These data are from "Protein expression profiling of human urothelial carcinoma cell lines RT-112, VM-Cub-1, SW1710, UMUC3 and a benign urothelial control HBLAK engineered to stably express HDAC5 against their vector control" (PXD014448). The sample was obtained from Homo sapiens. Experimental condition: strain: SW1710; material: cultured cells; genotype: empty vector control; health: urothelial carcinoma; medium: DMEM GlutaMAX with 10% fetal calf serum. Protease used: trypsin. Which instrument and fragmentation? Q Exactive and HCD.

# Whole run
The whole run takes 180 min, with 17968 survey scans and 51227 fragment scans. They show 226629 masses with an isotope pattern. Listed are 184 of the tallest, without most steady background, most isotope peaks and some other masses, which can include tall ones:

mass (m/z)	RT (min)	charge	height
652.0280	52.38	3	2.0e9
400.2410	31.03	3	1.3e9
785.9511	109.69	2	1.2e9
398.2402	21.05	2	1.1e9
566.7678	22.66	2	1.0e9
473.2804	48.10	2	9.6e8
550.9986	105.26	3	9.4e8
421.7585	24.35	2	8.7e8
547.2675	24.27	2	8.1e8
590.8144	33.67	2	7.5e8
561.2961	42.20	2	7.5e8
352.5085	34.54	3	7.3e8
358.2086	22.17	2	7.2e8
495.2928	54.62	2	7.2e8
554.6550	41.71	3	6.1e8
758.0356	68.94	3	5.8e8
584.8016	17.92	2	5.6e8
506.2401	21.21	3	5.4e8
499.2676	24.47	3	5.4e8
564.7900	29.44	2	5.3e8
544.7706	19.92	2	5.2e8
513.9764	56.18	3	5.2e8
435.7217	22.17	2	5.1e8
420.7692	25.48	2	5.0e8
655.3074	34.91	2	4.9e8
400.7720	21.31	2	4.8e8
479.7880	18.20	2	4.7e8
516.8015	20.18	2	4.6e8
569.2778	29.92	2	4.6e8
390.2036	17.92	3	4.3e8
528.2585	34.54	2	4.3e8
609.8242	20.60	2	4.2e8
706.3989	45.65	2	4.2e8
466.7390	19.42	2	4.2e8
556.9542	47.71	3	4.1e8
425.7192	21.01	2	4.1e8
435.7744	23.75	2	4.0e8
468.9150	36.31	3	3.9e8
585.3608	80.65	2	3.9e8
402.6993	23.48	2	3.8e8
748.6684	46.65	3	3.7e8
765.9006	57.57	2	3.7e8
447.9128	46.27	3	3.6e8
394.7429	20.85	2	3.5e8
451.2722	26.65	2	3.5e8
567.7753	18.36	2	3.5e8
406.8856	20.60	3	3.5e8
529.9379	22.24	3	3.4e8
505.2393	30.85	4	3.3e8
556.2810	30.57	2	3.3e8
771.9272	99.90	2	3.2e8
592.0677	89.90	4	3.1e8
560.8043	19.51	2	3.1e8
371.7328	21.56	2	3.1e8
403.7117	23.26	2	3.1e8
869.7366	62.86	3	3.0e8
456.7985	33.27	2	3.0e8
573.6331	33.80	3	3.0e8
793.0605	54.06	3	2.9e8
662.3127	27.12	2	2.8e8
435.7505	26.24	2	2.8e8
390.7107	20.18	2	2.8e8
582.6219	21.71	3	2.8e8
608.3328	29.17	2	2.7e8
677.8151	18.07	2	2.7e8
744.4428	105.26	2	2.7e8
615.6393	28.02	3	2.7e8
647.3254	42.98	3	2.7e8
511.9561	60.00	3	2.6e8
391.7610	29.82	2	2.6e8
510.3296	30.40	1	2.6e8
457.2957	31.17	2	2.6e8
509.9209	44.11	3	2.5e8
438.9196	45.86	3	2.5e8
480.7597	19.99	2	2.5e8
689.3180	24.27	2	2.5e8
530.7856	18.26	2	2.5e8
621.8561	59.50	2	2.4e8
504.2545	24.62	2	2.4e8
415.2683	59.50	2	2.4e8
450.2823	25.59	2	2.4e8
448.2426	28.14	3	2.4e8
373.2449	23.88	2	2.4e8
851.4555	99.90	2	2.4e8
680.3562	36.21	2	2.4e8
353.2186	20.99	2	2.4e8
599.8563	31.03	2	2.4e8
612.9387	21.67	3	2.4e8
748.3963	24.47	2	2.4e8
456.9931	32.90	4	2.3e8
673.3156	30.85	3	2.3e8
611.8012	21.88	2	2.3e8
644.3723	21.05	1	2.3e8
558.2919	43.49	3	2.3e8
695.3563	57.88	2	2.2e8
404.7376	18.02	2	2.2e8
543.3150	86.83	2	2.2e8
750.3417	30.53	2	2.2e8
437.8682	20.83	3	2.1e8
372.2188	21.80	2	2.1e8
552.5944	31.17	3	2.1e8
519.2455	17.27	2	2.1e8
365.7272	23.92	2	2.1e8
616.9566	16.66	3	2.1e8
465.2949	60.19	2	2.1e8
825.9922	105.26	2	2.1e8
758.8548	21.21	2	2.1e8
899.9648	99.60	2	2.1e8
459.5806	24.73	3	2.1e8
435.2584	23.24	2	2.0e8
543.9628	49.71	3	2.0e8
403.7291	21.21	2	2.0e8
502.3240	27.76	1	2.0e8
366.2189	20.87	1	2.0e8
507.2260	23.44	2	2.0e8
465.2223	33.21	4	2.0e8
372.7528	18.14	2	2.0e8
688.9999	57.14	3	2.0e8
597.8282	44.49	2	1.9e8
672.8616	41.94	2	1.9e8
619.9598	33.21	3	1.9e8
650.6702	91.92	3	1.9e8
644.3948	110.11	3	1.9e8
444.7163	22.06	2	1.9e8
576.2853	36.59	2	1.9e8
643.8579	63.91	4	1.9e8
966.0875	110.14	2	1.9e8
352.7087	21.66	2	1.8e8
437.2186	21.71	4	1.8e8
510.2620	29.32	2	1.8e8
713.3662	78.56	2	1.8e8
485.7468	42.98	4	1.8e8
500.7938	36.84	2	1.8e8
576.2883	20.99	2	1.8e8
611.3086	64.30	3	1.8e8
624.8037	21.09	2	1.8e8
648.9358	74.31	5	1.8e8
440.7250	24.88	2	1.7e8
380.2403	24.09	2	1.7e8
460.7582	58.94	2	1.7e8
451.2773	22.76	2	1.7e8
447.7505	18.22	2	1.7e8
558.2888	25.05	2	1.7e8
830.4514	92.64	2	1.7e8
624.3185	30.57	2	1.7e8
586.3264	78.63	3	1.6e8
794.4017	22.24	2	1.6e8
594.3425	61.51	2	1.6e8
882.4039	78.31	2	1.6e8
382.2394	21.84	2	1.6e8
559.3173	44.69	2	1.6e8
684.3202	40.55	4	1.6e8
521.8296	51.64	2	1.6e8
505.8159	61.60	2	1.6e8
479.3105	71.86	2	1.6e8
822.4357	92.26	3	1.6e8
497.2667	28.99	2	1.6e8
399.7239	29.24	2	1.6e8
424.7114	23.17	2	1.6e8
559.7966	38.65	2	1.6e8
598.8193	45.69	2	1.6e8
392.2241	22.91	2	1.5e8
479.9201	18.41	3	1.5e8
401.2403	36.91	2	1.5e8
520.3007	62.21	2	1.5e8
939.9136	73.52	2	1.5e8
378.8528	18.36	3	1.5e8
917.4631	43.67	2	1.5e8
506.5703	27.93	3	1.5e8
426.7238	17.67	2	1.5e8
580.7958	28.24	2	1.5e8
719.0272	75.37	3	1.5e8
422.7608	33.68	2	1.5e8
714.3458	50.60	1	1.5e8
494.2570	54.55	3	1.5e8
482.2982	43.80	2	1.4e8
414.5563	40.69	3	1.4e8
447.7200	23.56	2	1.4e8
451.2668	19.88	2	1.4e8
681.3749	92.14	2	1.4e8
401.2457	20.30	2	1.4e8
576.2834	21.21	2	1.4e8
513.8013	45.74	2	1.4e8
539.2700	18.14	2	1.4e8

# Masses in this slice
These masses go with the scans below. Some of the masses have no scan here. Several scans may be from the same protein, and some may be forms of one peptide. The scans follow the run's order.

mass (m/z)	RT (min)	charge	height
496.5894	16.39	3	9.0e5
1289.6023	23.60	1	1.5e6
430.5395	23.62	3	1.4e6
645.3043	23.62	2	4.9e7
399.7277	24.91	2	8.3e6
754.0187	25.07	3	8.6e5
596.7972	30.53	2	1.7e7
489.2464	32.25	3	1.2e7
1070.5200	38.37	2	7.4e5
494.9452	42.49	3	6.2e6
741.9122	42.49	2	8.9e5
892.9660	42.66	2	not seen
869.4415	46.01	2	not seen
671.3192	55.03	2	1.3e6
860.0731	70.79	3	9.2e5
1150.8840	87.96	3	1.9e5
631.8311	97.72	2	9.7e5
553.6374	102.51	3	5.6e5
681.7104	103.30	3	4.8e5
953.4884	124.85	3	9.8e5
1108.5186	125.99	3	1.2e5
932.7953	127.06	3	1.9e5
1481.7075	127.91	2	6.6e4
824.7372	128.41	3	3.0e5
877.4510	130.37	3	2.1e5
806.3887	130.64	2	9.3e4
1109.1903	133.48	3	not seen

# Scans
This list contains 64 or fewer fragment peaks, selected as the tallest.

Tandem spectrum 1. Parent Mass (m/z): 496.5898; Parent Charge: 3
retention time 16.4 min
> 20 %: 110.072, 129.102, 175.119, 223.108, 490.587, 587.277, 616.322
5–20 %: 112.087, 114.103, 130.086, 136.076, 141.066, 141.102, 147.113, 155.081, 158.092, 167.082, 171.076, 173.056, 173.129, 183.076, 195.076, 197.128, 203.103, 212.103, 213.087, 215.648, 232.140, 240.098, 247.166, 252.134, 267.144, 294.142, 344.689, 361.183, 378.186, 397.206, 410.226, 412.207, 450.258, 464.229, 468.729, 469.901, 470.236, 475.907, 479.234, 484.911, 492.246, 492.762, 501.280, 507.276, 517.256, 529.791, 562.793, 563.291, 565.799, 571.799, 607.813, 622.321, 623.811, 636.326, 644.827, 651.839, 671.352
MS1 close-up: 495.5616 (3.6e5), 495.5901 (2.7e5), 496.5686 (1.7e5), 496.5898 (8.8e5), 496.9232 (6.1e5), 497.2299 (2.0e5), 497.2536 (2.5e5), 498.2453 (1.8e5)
Best candidate: no reliable match

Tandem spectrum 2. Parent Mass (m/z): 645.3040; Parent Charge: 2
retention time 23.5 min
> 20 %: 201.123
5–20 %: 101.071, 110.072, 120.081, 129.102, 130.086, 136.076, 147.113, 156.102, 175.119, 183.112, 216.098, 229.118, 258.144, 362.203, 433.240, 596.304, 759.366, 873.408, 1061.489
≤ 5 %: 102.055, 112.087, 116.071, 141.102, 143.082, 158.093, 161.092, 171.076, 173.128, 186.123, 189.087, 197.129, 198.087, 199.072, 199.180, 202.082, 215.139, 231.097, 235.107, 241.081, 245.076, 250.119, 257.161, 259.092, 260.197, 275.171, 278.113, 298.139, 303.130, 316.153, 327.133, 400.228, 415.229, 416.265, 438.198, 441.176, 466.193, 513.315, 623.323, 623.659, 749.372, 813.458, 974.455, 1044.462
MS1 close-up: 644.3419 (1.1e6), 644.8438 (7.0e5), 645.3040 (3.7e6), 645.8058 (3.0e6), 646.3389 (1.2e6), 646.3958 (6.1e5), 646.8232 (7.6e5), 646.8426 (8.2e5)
Best candidate: DISTNYYASQK
Match confidence: confident
Peak identities: Q immonium at 101.07 | y1-H2O at 129.10 | y1-NH3 at 130.09 | Y immonium at 136.08 | y1 at 147.11 | int(ST-CO) at 161.09 | int(ST-H2O) at 171.08 | int(ST) at 189.09 | int(TN-H2O) at 198.09 | a2 at 201.12 | int(TN) at 216.10 | b2 at 229.12 | int(YA) at 235.11 | int(NY-CO) at 250.12 | y2-H2O at 257.16 | y2-NH3 at 258.14 | y2 at 275.17 | int(NY) at 278.11 | b3-H2O at 298.14 | int(STN) at 303.13 | b3 at 316.15 | int(YY) at 327.13 | y3 at 362.20 | y4-H2O at 415.23 | y4 at 433.24 | int(NYY) at 441.18 | int(STNY) at 466.19 | y5 at 596.30 | y6 at 759.37 | y7 at 873.41 | y8 at 974.46 | y9-NH3 at 1044.46 | y9 at 1061.49

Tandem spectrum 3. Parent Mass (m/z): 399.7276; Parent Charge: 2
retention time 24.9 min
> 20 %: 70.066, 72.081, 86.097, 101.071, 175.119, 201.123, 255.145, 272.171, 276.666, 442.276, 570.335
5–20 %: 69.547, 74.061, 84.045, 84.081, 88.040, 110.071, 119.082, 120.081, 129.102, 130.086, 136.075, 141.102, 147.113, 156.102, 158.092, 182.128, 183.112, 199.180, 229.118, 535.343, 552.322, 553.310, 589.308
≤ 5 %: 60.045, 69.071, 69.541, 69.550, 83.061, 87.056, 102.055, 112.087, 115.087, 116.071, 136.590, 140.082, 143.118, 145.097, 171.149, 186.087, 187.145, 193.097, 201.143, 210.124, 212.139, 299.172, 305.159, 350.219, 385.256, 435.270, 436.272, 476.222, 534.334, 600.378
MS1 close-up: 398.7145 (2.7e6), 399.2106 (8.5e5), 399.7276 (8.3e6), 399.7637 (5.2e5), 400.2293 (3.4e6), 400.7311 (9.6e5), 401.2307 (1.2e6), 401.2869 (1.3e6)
Best candidate: DIQGLPR
Match confidence: confident
Peak identities: P immonium at 70.07 | Q-NH3 immonium at 84.05 | L/I immonium at 86.10 | a1 at 88.04 | Q immonium at 101.07 | R-NH3 immonium at 112.09 | y1-NH3 at 158.09 | y1 at 175.12 | int(QG) at 186.09 | a2 at 201.12 | b2 at 229.12 | y2-NH3 at 255.15 | y2 at 272.17 | int(IQG) at 299.17 | y3 at 385.26 | y4 at 442.28 | y5-NH3 at 553.31 | y5 at 570.34

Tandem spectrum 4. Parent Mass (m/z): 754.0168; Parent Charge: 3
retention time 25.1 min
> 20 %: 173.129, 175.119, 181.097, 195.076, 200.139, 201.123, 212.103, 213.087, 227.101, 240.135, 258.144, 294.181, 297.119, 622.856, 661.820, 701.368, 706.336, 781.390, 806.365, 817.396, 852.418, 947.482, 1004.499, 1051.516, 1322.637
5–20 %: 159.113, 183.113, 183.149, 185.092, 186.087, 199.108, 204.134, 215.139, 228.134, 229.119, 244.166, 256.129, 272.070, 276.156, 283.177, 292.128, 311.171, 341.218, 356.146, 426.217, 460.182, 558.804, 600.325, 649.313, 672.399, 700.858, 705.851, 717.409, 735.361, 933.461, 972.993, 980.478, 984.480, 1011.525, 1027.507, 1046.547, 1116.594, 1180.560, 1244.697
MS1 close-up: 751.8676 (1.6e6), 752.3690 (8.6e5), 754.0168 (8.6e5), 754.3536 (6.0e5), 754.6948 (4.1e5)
Best candidate: (+57.02)-ASFNHFDKDHGGALGPEEFK
Match confidence: doubtful
Other possibilities: ASFNHFDKDH(+57.02)GGALGPEEFK - doubtful; ASFNH(+57.02)FDKDHGGALGPEEFK - doubtful
Localization is not certain.
Peak identities under the best match: y2 at 294.18 | b4-NH3 at 460.18 | y5 at 649.31 | y6 at 706.34 | b15++ at 806.37 | y9 at 947.48 | y10 at 1004.50

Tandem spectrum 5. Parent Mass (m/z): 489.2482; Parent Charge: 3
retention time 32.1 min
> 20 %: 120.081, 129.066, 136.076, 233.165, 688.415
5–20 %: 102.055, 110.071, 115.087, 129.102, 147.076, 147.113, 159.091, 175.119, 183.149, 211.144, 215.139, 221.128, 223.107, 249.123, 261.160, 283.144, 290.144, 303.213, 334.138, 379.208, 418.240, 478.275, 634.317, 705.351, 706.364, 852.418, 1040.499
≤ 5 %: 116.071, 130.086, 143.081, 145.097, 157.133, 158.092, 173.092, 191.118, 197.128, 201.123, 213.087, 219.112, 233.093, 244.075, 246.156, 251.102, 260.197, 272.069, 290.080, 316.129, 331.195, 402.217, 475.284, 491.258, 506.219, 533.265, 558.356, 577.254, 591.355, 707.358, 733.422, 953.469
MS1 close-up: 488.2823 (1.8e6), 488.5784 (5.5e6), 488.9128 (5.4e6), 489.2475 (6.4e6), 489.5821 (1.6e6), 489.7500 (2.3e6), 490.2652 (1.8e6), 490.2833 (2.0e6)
Best candidate: TPARSTHSEAPPSK
Match confidence: fairly confident
Peak identities: E immonium at 102.06 | H immonium at 110.07 | y1-H2O at 129.10 | y1-NH3 at 130.09 | y1 at 147.11 | y3 at 331.20 | y12++ at 634.32 | y8 at 852.42 | y9 at 953.47 | y10 at 1040.50

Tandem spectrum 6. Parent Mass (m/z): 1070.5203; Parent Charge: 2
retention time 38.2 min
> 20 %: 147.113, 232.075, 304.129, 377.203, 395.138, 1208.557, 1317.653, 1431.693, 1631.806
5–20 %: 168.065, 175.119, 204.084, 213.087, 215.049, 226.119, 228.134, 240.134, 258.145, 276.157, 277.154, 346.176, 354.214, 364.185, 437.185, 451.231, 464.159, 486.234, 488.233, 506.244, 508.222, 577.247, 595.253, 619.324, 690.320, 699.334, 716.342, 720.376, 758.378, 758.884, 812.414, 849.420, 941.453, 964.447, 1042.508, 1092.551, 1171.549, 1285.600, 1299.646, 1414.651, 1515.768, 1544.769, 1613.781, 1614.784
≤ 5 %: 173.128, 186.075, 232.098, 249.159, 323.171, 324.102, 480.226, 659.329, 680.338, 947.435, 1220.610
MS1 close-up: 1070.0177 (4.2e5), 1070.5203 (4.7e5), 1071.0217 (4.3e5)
Best candidate: unidentified

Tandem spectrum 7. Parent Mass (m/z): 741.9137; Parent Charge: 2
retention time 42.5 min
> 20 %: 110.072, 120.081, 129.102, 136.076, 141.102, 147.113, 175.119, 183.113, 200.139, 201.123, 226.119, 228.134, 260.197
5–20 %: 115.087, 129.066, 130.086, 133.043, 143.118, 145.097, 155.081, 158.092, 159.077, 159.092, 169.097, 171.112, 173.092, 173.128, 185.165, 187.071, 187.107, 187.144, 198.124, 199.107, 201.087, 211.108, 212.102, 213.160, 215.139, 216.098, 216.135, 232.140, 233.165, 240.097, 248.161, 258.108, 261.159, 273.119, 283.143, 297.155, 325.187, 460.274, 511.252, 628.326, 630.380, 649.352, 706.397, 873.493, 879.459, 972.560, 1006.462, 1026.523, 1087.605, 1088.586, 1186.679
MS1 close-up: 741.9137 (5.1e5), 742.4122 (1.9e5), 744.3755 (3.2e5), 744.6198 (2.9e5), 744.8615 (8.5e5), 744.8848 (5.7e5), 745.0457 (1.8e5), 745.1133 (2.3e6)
Best candidate: APQVDVDKAVAELK
Match confidence: confident
Peak identities: y1-H2O at 129.10 | y1-NH3 at 130.09 | a2 at 141.10 | y1 at 147.11 | b2 at 169.10 | y2 at 260.20 | b3 at 297.16 | int(PQV) at 325.19 | y4 at 460.27 | b5 at 511.25 | y6 at 630.38 | y12-NH3++ at 649.35 | y13++ at 706.40 | y8 at 873.49 | y9 at 972.56 | y10 at 1087.61 | y11 at 1186.68

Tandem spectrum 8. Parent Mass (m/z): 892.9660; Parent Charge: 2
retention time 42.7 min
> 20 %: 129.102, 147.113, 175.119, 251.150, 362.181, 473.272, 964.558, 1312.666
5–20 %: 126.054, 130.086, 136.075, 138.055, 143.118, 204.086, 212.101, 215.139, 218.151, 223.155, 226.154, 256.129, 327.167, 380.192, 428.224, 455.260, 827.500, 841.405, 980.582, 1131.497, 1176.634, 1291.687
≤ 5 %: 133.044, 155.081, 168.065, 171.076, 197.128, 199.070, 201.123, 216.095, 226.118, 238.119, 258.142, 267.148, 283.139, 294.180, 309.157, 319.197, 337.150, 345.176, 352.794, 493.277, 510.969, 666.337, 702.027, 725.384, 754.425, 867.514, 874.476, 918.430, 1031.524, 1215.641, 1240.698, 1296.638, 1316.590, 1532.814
Best candidate: VRGDINVLLC(+57.02)GDPGTAK
Match confidence: fairly confident
Peak identities: y1-H2O at 129.10 | y1-NH3 at 130.09 | C(cam) immonium at 133.04 | y1 at 147.11 | int(PG) at 155.08 | y2-NH3 at 201.12 | y2 at 218.15 | int(PGT-H2O) at 238.12 | int(PGT) at 256.13 | y3 at 319.20 | int(PGTA) at 327.17 | b4 at 428.22 | y5-H2O at 455.26 | y5 at 473.27 | b7 at 754.43 | b8 at 867.51 | y9 at 918.43 | b9 at 980.58 | y10 at 1031.52 | b12 at 1312.67

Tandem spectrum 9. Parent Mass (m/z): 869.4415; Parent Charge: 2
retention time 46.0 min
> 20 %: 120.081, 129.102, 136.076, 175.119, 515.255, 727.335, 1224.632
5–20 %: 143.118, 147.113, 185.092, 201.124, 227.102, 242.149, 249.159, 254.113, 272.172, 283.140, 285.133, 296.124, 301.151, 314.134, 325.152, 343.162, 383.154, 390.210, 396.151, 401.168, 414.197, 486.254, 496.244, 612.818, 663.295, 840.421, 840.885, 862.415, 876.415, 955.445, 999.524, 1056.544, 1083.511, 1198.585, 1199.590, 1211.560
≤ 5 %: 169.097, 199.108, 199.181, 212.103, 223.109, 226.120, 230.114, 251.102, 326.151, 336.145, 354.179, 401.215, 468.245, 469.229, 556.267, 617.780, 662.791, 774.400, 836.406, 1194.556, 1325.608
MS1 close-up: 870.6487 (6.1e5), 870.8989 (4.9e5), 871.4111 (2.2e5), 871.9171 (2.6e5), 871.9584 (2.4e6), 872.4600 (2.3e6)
Best candidate: SPESLPAGPGAAALEGGTR
Match confidence: confident
Peak identities: y1 at 175.12 | b2 at 185.09 | int(GPG) at 212.10 | int(PAG) at 226.12 | int(AGPG) at 283.14 | b3-H2O at 296.12 | b3 at 314.13 | b4-H2O at 383.15 | y4 at 390.21 | b4 at 401.17 | b5-H2O at 496.24 | y14++ at 612.82 | y8 at 774.40 | b9 at 836.41 | y11 at 999.52 | y12 at 1056.54 | y14 at 1224.63

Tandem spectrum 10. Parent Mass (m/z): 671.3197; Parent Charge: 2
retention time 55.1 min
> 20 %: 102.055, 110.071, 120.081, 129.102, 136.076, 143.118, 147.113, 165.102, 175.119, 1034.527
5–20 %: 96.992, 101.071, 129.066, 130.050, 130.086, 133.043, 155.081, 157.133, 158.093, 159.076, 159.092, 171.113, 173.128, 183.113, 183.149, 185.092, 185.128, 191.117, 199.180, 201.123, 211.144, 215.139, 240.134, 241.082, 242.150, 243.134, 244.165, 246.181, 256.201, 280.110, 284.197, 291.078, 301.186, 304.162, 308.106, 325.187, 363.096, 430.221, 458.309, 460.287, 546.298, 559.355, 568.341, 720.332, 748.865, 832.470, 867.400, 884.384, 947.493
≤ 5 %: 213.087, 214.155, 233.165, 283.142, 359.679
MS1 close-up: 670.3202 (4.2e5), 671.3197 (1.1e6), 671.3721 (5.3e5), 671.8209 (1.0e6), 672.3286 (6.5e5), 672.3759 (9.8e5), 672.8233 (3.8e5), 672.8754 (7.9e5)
Best candidate: FC(+57.02)SDC(+57.02)IVTALR
Match confidence: confident
Peak identities: F immonium at 120.08 | C(cam) immonium at 133.04 | y1-NH3 at 158.09 | y1 at 175.12 | a2 at 280.11 | b2 at 308.11 | int(C(+57.02)SD) at 363.10 | y4 at 460.29 | y5 at 559.36 | y7 at 832.47 | y8 at 947.49 | y9 at 1034.53

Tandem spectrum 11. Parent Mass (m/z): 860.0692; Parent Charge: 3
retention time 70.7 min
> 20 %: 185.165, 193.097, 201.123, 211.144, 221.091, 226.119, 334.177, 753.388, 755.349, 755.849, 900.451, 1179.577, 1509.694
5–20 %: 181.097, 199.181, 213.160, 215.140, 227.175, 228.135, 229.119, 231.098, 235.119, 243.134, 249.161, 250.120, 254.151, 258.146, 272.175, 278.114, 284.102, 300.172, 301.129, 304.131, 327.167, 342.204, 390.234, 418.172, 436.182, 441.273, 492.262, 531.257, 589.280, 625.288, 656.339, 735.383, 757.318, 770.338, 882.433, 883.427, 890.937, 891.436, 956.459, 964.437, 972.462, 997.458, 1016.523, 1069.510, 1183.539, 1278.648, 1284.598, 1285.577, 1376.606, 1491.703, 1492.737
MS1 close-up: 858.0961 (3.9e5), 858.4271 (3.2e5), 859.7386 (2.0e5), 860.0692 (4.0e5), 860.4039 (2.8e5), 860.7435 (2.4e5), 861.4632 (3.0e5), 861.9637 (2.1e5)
Best candidate: GYIWN(+0.98)YGTLPQTWEDPHEKDK
Match confidence: fairly confident
Peak identities: a2 at 193.10 | int(LP) at 211.14 | int(TL) at 215.14 | b2 at 221.09 | int(PQ) at 226.12 | int(PH) at 235.12 | int(EK) at 258.15 | int(IW-CO) at 272.18 | int(IW) at 300.17 | int(PQT) at 327.17 | b3 at 334.18 | y3 at 390.23 | y5 at 656.34 | y6-H2O at 735.38 | y6 at 753.39 | y12++ at 755.35 | y12++ iso1 at 755.85 | int(PQTWED) at 757.32 | y15++ at 890.94 | y16++ at 972.46 | y8 at 997.46 | b9 at 1069.51 | y19++ at 1179.58 | y9 at 1183.54 | y10 at 1284.60 | y12-H2O at 1491.70 | y12 at 1509.69

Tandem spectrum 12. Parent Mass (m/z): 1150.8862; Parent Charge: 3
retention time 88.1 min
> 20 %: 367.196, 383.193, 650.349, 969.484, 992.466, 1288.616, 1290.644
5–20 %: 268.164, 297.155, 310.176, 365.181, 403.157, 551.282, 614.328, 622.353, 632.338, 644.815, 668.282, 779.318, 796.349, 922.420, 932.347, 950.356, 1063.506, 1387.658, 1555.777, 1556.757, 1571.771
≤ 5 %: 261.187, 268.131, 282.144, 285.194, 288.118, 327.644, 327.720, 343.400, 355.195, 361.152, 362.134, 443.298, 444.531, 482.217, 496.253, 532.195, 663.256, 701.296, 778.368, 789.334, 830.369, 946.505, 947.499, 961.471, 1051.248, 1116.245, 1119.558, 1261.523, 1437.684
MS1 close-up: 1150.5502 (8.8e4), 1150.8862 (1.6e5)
Best candidate: none found

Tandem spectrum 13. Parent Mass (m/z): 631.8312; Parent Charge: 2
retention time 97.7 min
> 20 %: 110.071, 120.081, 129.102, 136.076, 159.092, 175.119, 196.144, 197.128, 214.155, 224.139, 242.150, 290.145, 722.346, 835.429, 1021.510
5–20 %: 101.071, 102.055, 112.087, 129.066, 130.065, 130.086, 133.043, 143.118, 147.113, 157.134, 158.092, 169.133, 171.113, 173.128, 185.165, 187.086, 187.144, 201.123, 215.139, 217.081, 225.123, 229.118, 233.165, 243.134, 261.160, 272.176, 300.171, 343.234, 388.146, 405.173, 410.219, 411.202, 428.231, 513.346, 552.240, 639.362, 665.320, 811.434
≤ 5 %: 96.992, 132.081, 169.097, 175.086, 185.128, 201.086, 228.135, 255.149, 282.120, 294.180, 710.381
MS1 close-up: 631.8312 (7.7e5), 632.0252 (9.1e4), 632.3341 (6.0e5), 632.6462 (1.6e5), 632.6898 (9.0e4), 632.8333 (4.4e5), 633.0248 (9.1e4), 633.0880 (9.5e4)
Best candidate: QIWLGLFDDR
Match confidence: confident
Peak identities: a1 at 101.07 | R-NH3 immonium at 112.09 | F immonium at 120.08 | int(LG-CO) at 143.12 | y1-NH3 at 158.09 | W immonium at 159.09 | int(LG) at 171.11 | y1 at 175.12 | a2 at 214.16 | b2-H2O at 224.14 | b2-NH3 at 225.12 | int(LF-CO) at 233.17 | b2 at 242.15 | int(LF) at 261.16 | int(IW-CO) at 272.18 | y2 at 290.15 | int(IW) at 300.17 | y3-NH3 at 388.15 | y3 at 405.17 | b3-H2O at 410.22 | b3-NH3 at 411.20 | b3 at 428.23 | y4 at 552.24 | y5 at 665.32 | y6 at 722.35 | y7 at 835.43 | y8 at 1021.51

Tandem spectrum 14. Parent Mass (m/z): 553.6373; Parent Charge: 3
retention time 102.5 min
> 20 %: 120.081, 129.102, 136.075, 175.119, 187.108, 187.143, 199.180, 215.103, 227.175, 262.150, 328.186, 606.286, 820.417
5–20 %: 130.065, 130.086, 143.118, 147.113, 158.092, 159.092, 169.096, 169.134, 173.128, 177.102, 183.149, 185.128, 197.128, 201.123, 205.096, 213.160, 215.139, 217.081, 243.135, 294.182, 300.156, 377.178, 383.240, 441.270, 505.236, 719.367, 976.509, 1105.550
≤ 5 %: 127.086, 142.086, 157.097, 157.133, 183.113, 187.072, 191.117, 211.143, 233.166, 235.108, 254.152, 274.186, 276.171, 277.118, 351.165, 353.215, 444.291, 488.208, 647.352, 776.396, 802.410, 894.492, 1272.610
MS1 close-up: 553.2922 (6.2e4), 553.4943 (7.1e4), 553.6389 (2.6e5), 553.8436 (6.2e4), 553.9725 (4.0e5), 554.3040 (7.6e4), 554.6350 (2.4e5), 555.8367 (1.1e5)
Best candidate: DVLLLEGVTLTQDSR
Match confidence: confident
Peak identities: int(GV-CO) at 129.10 | int(GV) at 157.10 | y1-NH3 at 158.09 | int(VT-CO) at 173.13 | y1 at 175.12 | int(VT-H2O) at 183.11 | int(EG) at 187.07 | a2 at 187.11 | int(TL-CO) at 187.14 | int(TL-H2O) at 197.13 | int(LL-CO) at 199.18 | int(VT) at 201.12 | int(VL) at 213.16 | b2 at 215.10 | int(TL) at 215.14 | int(LL) at 227.18 | int(LE) at 243.14 | y2 at 262.15 | int(LEG) at 300.16 | b3 at 328.19 | y3 at 377.18 | b4 at 441.27 | y4-NH3 at 488.21 | y4 at 505.24 | y5 at 606.29 | y6 at 719.37 | y7-H2O at 802.41 | y7 at 820.42 | y9 at 976.51 | y10 at 1105.55

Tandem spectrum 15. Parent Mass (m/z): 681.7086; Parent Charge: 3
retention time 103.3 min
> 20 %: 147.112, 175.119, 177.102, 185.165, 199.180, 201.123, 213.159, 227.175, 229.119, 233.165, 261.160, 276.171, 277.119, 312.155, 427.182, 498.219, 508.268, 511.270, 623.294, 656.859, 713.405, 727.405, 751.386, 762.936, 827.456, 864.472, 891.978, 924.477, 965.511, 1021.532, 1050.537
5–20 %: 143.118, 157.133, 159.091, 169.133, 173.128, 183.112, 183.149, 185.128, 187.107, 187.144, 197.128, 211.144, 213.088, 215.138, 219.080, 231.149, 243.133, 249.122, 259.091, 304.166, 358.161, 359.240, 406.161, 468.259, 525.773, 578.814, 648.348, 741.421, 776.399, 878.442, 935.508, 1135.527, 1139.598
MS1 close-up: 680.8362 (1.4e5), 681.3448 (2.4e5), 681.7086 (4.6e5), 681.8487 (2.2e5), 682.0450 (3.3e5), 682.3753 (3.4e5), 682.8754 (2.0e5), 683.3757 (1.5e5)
Best candidate: LFEEVLGVIC(+57.02)RPAAEALR
Match confidence: confident
Peak identities: y1 at 175.12 | a2 at 233.17 | b2 at 261.16 | int(EEV) at 358.16 | y3 at 359.24 | int(FEE) at 406.16 | y10++ at 578.81 | y12-NH3++ at 648.35 | y12++ at 656.86 | y13++ at 713.41 | y7 at 727.41 | y14++ at 762.94 | y15++ at 827.46 | y16++ at 891.98 | y17++ at 965.51 | y10-NH3 at 1139.60

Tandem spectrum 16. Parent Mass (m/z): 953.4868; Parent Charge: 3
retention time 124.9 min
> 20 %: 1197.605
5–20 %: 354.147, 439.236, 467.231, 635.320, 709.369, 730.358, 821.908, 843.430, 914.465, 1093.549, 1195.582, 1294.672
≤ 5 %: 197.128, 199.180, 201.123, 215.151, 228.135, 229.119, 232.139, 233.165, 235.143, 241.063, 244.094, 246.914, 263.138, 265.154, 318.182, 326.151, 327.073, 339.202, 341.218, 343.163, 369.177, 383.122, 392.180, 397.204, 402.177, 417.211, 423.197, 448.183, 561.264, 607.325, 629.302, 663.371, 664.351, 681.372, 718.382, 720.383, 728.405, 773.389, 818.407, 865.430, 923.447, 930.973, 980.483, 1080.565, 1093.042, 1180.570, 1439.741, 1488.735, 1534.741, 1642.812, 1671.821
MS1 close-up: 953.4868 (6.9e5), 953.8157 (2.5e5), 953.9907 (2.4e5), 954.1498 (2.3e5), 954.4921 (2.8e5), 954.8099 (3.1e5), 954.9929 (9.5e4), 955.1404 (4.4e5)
Best candidate: DGAGFLINLIDSPGH(+57.02)VDFSSEVTAALR
Match confidence: tentative
Peak identities: int(VT) at 201.12 | int(IN) at 228.14 | int(ID) at 229.12 | b3 at 244.09 | int(GFL) at 318.18 | int(LIN) at 341.22 | b5 at 448.18 | b6 at 561.26 | y14++ at 773.39 | y15++ at 821.91 | y16++ at 865.43 | y10 at 1080.57 | y20++ at 1093.04 | y20++ iso1 at 1093.55 | y11 at 1195.58 | y22-NH3++ at 1197.61 | y12 at 1294.67 | y13 at 1488.74 | y15 at 1642.81

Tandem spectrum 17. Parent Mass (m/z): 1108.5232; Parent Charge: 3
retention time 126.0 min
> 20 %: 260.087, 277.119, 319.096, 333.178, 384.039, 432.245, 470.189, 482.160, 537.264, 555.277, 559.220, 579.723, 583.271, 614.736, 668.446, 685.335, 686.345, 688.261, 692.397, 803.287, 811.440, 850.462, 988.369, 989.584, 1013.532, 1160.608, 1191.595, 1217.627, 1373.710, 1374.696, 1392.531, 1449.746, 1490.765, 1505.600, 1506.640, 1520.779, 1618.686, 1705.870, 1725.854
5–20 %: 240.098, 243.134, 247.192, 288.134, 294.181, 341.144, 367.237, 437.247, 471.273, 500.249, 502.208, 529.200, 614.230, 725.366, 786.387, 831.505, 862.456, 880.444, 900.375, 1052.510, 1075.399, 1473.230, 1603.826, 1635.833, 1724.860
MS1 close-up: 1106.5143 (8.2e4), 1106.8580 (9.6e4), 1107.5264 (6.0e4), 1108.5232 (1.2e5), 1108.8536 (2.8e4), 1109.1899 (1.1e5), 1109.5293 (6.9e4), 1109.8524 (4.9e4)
Best candidate: M(+15.99)T(-18.01)EAQEDGQSTSELIGQFGVGFYSAFLVADK
Match confidence: tentative
Other possibilities: M(+15.99)TE(-18.01)AQEDGQSTSELIGQFGVGFYSAFLVADK - doubtful; M(+15.99)TEAQE(-18.01)DGQSTSELIGQFGVGFYSAFLVADK - doubtful
Localization is not certain.
Peak identities under the best match: int(EL) at 243.13 | y3 at 333.18 | y4 at 432.25 | b5 at 559.22 | b6 at 688.26 | y6 at 692.40 | b7 at 803.29 | y8 at 850.46 | b9 at 988.37 | y9 at 1013.53 | b10 at 1075.40 | y10 at 1160.61 | y11 at 1217.63 | y13 at 1373.71 | b13 at 1392.53 | b14 at 1505.60 | y14 at 1520.78 | b15 at 1618.69 | y16 at 1705.87

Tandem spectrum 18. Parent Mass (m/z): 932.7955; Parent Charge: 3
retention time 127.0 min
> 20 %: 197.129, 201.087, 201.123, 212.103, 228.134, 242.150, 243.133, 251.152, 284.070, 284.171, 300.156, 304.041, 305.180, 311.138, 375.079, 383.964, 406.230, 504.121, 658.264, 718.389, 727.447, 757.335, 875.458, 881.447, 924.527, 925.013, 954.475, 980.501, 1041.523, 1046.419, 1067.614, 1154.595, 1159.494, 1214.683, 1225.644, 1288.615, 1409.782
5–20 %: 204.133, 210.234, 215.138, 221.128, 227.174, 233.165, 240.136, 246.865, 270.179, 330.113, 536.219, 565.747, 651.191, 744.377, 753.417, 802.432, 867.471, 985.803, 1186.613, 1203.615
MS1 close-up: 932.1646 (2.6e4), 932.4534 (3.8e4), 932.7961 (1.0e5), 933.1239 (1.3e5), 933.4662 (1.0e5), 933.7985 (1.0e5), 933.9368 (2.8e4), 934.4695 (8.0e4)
Best candidate: NADDLEVSSDIIEAVAISSNSFITTGK
Match confidence: confident
Peak identities: y2 at 204.13 | int(AVA) at 242.15 | y5-H2O++ at 251.15 | int(EAV) at 300.16 | y3 at 305.18 | y4 at 406.23 | b6 at 658.26 | y7 at 753.42 | b7 at 757.34 | y8 at 867.47 | y9 at 954.48 | y10 at 1041.52 | b10 at 1046.42 | y11 at 1154.60 | b11 at 1159.49 | y12 at 1225.64

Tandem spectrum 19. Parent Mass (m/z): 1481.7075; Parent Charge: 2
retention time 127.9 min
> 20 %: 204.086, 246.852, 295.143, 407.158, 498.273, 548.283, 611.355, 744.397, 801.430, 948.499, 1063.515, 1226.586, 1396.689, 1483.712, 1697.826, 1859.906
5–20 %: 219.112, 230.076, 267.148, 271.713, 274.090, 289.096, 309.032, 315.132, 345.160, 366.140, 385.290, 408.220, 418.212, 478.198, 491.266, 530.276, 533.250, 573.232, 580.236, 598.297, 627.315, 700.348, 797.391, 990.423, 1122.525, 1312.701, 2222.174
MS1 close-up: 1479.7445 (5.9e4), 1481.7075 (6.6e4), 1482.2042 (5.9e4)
Best candidate: FFYDQAFAIYGGVSGLYDFGPVGC(+57.02)ALK
Match confidence: confident
Peak identities: int(AF) at 219.11 | a2 at 267.15 | int(GC(+57.02)A) at 289.10 | b2 at 295.14 | int(DQA) at 315.13 | int(C(+57.02)AL) at 345.16 | int(YDQ) at 407.16 | y4 at 491.27 | y5 at 548.28 | b4 at 573.23 | int(PVGC(+57.02)AL) at 598.30 | y7 at 744.40 | y8 at 801.43 | y9 at 948.50 | b8 at 990.42 | y10 at 1063.52 | y11 at 1226.59 | y13 at 1396.69 | y14 at 1483.71 | y18 at 1859.91

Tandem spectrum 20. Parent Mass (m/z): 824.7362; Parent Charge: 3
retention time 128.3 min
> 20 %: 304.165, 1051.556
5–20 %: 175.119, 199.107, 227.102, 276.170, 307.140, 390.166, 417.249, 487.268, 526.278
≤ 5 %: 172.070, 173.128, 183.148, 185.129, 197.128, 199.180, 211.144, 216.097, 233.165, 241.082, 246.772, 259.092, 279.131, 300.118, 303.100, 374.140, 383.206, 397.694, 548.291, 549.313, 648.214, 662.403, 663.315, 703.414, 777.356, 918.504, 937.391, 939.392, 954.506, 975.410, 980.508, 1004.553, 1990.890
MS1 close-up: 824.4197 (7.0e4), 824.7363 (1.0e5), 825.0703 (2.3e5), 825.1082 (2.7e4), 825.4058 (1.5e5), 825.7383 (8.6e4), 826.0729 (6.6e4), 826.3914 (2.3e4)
Best candidate: (+57.02)-VFIMDNC(+57.02)EELIPEYLNFIR
Match confidence: leaning
Peak identities: y1 at 175.12 | int(IP-CO) at 183.15 | int(PE-CO) at 199.11 | int(IP) at 211.14 | int(PE) at 227.10 | int(EE-H2O) at 241.08 | int(EE) at 259.09 | a2 at 276.17 | b2 at 304.17 | int(PEY) at 390.17 | b3 at 417.25 | y8++ at 526.28 | b4 at 548.29 | y4 at 549.31 | y5 at 662.40 | b5 at 663.32 | b6 at 777.36 | b7 at 937.39 | y7 at 954.51 | y8 at 1051.56

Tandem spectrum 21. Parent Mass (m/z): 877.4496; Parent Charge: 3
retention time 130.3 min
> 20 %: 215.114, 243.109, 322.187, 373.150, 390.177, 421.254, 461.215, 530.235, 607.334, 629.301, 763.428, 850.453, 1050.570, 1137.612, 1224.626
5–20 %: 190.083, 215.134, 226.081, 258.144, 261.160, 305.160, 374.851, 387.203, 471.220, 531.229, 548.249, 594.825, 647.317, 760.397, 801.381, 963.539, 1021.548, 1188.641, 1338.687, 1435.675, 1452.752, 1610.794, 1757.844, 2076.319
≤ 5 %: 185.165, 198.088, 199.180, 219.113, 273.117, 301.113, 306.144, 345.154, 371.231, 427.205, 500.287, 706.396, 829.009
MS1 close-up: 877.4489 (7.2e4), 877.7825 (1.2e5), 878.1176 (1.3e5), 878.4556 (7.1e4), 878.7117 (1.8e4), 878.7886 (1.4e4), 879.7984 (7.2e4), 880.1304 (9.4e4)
Best candidate: (+57.02)-NAFASVILFGTNNSSSISGVWVFR
Match confidence: leaning
Peak identities: a2 at 215.11 | int(AF) at 219.11 | b2-NH3 at 226.08 | b2 at 243.11 | int(ASV) at 258.14 | int(LF) at 261.16 | int(GTN) at 273.12 | y2-NH3 at 305.16 | int(FAS) at 306.14 | y2 at 322.19 | int(ASVI) at 371.23 | b3-NH3 at 373.15 | b3 at 390.18 | y3 at 421.25 | b4 at 461.22 | b5-H2O at 530.24 | b5 at 548.25 | y4 at 607.33 | b6-H2O at 629.30 | b6 at 647.32 | y5 at 706.40 | b7 at 760.40 | y6 at 763.43 | y7 at 850.45 | y8 at 963.54 | y9 at 1050.57 | y10 at 1137.61 | y11 at 1224.63 | y12 at 1338.69 | y13-NH3 at 1435.68 | y15 at 1610.79 | y16 at 1757.84

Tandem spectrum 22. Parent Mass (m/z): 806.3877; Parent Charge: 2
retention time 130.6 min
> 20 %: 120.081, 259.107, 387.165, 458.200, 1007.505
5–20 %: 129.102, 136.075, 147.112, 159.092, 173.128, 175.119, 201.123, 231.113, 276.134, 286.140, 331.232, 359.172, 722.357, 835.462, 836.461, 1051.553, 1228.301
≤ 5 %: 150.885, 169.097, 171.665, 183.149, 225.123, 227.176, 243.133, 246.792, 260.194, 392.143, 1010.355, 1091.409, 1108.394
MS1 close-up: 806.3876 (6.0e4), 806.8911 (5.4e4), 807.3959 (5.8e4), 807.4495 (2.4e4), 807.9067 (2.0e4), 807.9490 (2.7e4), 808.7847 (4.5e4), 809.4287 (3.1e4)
Best candidate: (-17.03)-QFQAFGDLFDEAIK
Match confidence: confident
Peak identities: F immonium at 120.08 | y1-H2O at 129.10 | y1 at 147.11 | a2 at 231.11 | b2 at 259.11 | y2 at 260.19 | int(FQ) at 276.13 | int(GDL) at 286.14 | y3 at 331.23 | a3 at 359.17 | b3 at 387.17 | int(FDE) at 392.14 | b4 at 458.20 | y7 at 835.46 | y9 at 1007.51

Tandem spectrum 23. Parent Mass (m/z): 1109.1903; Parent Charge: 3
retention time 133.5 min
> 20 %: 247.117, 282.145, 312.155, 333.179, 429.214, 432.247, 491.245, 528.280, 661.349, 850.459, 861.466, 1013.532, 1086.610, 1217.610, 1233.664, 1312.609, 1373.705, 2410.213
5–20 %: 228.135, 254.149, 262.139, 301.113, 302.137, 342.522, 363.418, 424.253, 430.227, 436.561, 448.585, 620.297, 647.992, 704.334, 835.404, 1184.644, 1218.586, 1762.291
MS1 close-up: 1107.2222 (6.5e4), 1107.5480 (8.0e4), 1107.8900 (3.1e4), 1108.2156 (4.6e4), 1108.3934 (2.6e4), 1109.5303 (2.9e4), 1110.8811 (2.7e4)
Best candidate: MTEAQEDGQSTSELIGQFGVGFYSAFLVADK
Match confidence: tentative
Peak identities: y2 at 262.14 | int(DGQ) at 301.11 | y3 at 333.18 | y4 at 432.25 | y8 at 850.46 | y9 at 1013.53 | y11 at 1217.61 | y13 at 1373.71

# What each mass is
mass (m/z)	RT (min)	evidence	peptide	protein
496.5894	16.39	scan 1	unlabelled	-
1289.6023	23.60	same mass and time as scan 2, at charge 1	DISTNYYASQK	HSP90B1
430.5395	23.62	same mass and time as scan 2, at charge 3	DISTNYYASQK	HSP90B1
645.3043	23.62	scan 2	DISTNYYASQK	HSP90B1
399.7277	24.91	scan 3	DIQGLPR	EHD2
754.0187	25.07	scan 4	(+57.02)-ASFNHFDKDHGGALGPEEFK (only a guess)	ACTN4, if the peptide is right
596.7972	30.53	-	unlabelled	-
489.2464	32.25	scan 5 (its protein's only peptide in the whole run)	TPARSTHSEAPPSK	GON4L (rests on one peptide)
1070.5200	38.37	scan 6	unlabelled	-
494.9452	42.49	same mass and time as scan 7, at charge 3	APQVDVDKAVAELK	GARS1
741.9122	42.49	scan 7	APQVDVDKAVAELK	GARS1
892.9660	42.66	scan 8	VRGDINVLLC(+57.02)GDPGTAK	MCM2
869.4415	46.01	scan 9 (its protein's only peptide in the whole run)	SPESLPAGPGAAALEGGTR	CYS1 (rests on one peptide)
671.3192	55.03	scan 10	FC(+57.02)SDC(+57.02)IVTALR	RING1
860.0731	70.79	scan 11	GYIWN(+0.98)YGTLPQTWEDPHEKDK	PPA2
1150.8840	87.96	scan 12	unlabelled	-
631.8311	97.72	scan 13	QIWLGLFDDR	AGFG1
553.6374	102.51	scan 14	DVLLLEGVTLTQDSR	P3H3
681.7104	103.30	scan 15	LFEEVLGVIC(+57.02)RPAAEALR	URB2
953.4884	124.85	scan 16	DGAGFLINLIDSPGH(+57.02)VDFSSEVTAALR (only a guess)	EEF2, if the peptide is right
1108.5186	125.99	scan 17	M(+15.99)T(-18.01)EAQEDGQSTSELIGQFGVGFYSAFLVADK (site uncertain)	HSP90B1
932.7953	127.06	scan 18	NADDLEVSSDIIEAVAISSNSFITTGK	LRBA
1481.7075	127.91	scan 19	FFYDQAFAIYGGVSGLYDFGPVGC(+57.02)ALK	GARS1
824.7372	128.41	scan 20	(+57.02)-VFIMDNC(+57.02)EELIPEYLNFIR (uncertain)	HSP90AA1, if the peptide is right
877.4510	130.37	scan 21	(+57.02)-NAFASVILFGTNNSSSISGVWVFR (uncertain)	EEF1G, if the peptide is right
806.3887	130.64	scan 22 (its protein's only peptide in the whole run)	(-17.03)-QFQAFGDLFDEAIK	TRAPPC11 (rests on one peptide)
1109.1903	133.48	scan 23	MTEAQEDGQSTSELIGQFGVGFYSAFLVADK (uncertain)	HSP90B1, if the peptide is right

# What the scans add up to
- Scans 2 and 17: 2 peptides of Endoplasmin (HSP90B1, P14625). These scans cover residues 178-208 and 672-682 of its 803 residues. Scan 23 may belong here too.
- Scans 7 and 19: 2 peptides of Glycine--tRNA ligase (GARS1, P41250). These scans cover residues 86-99 and 132-158 of its 739 residues.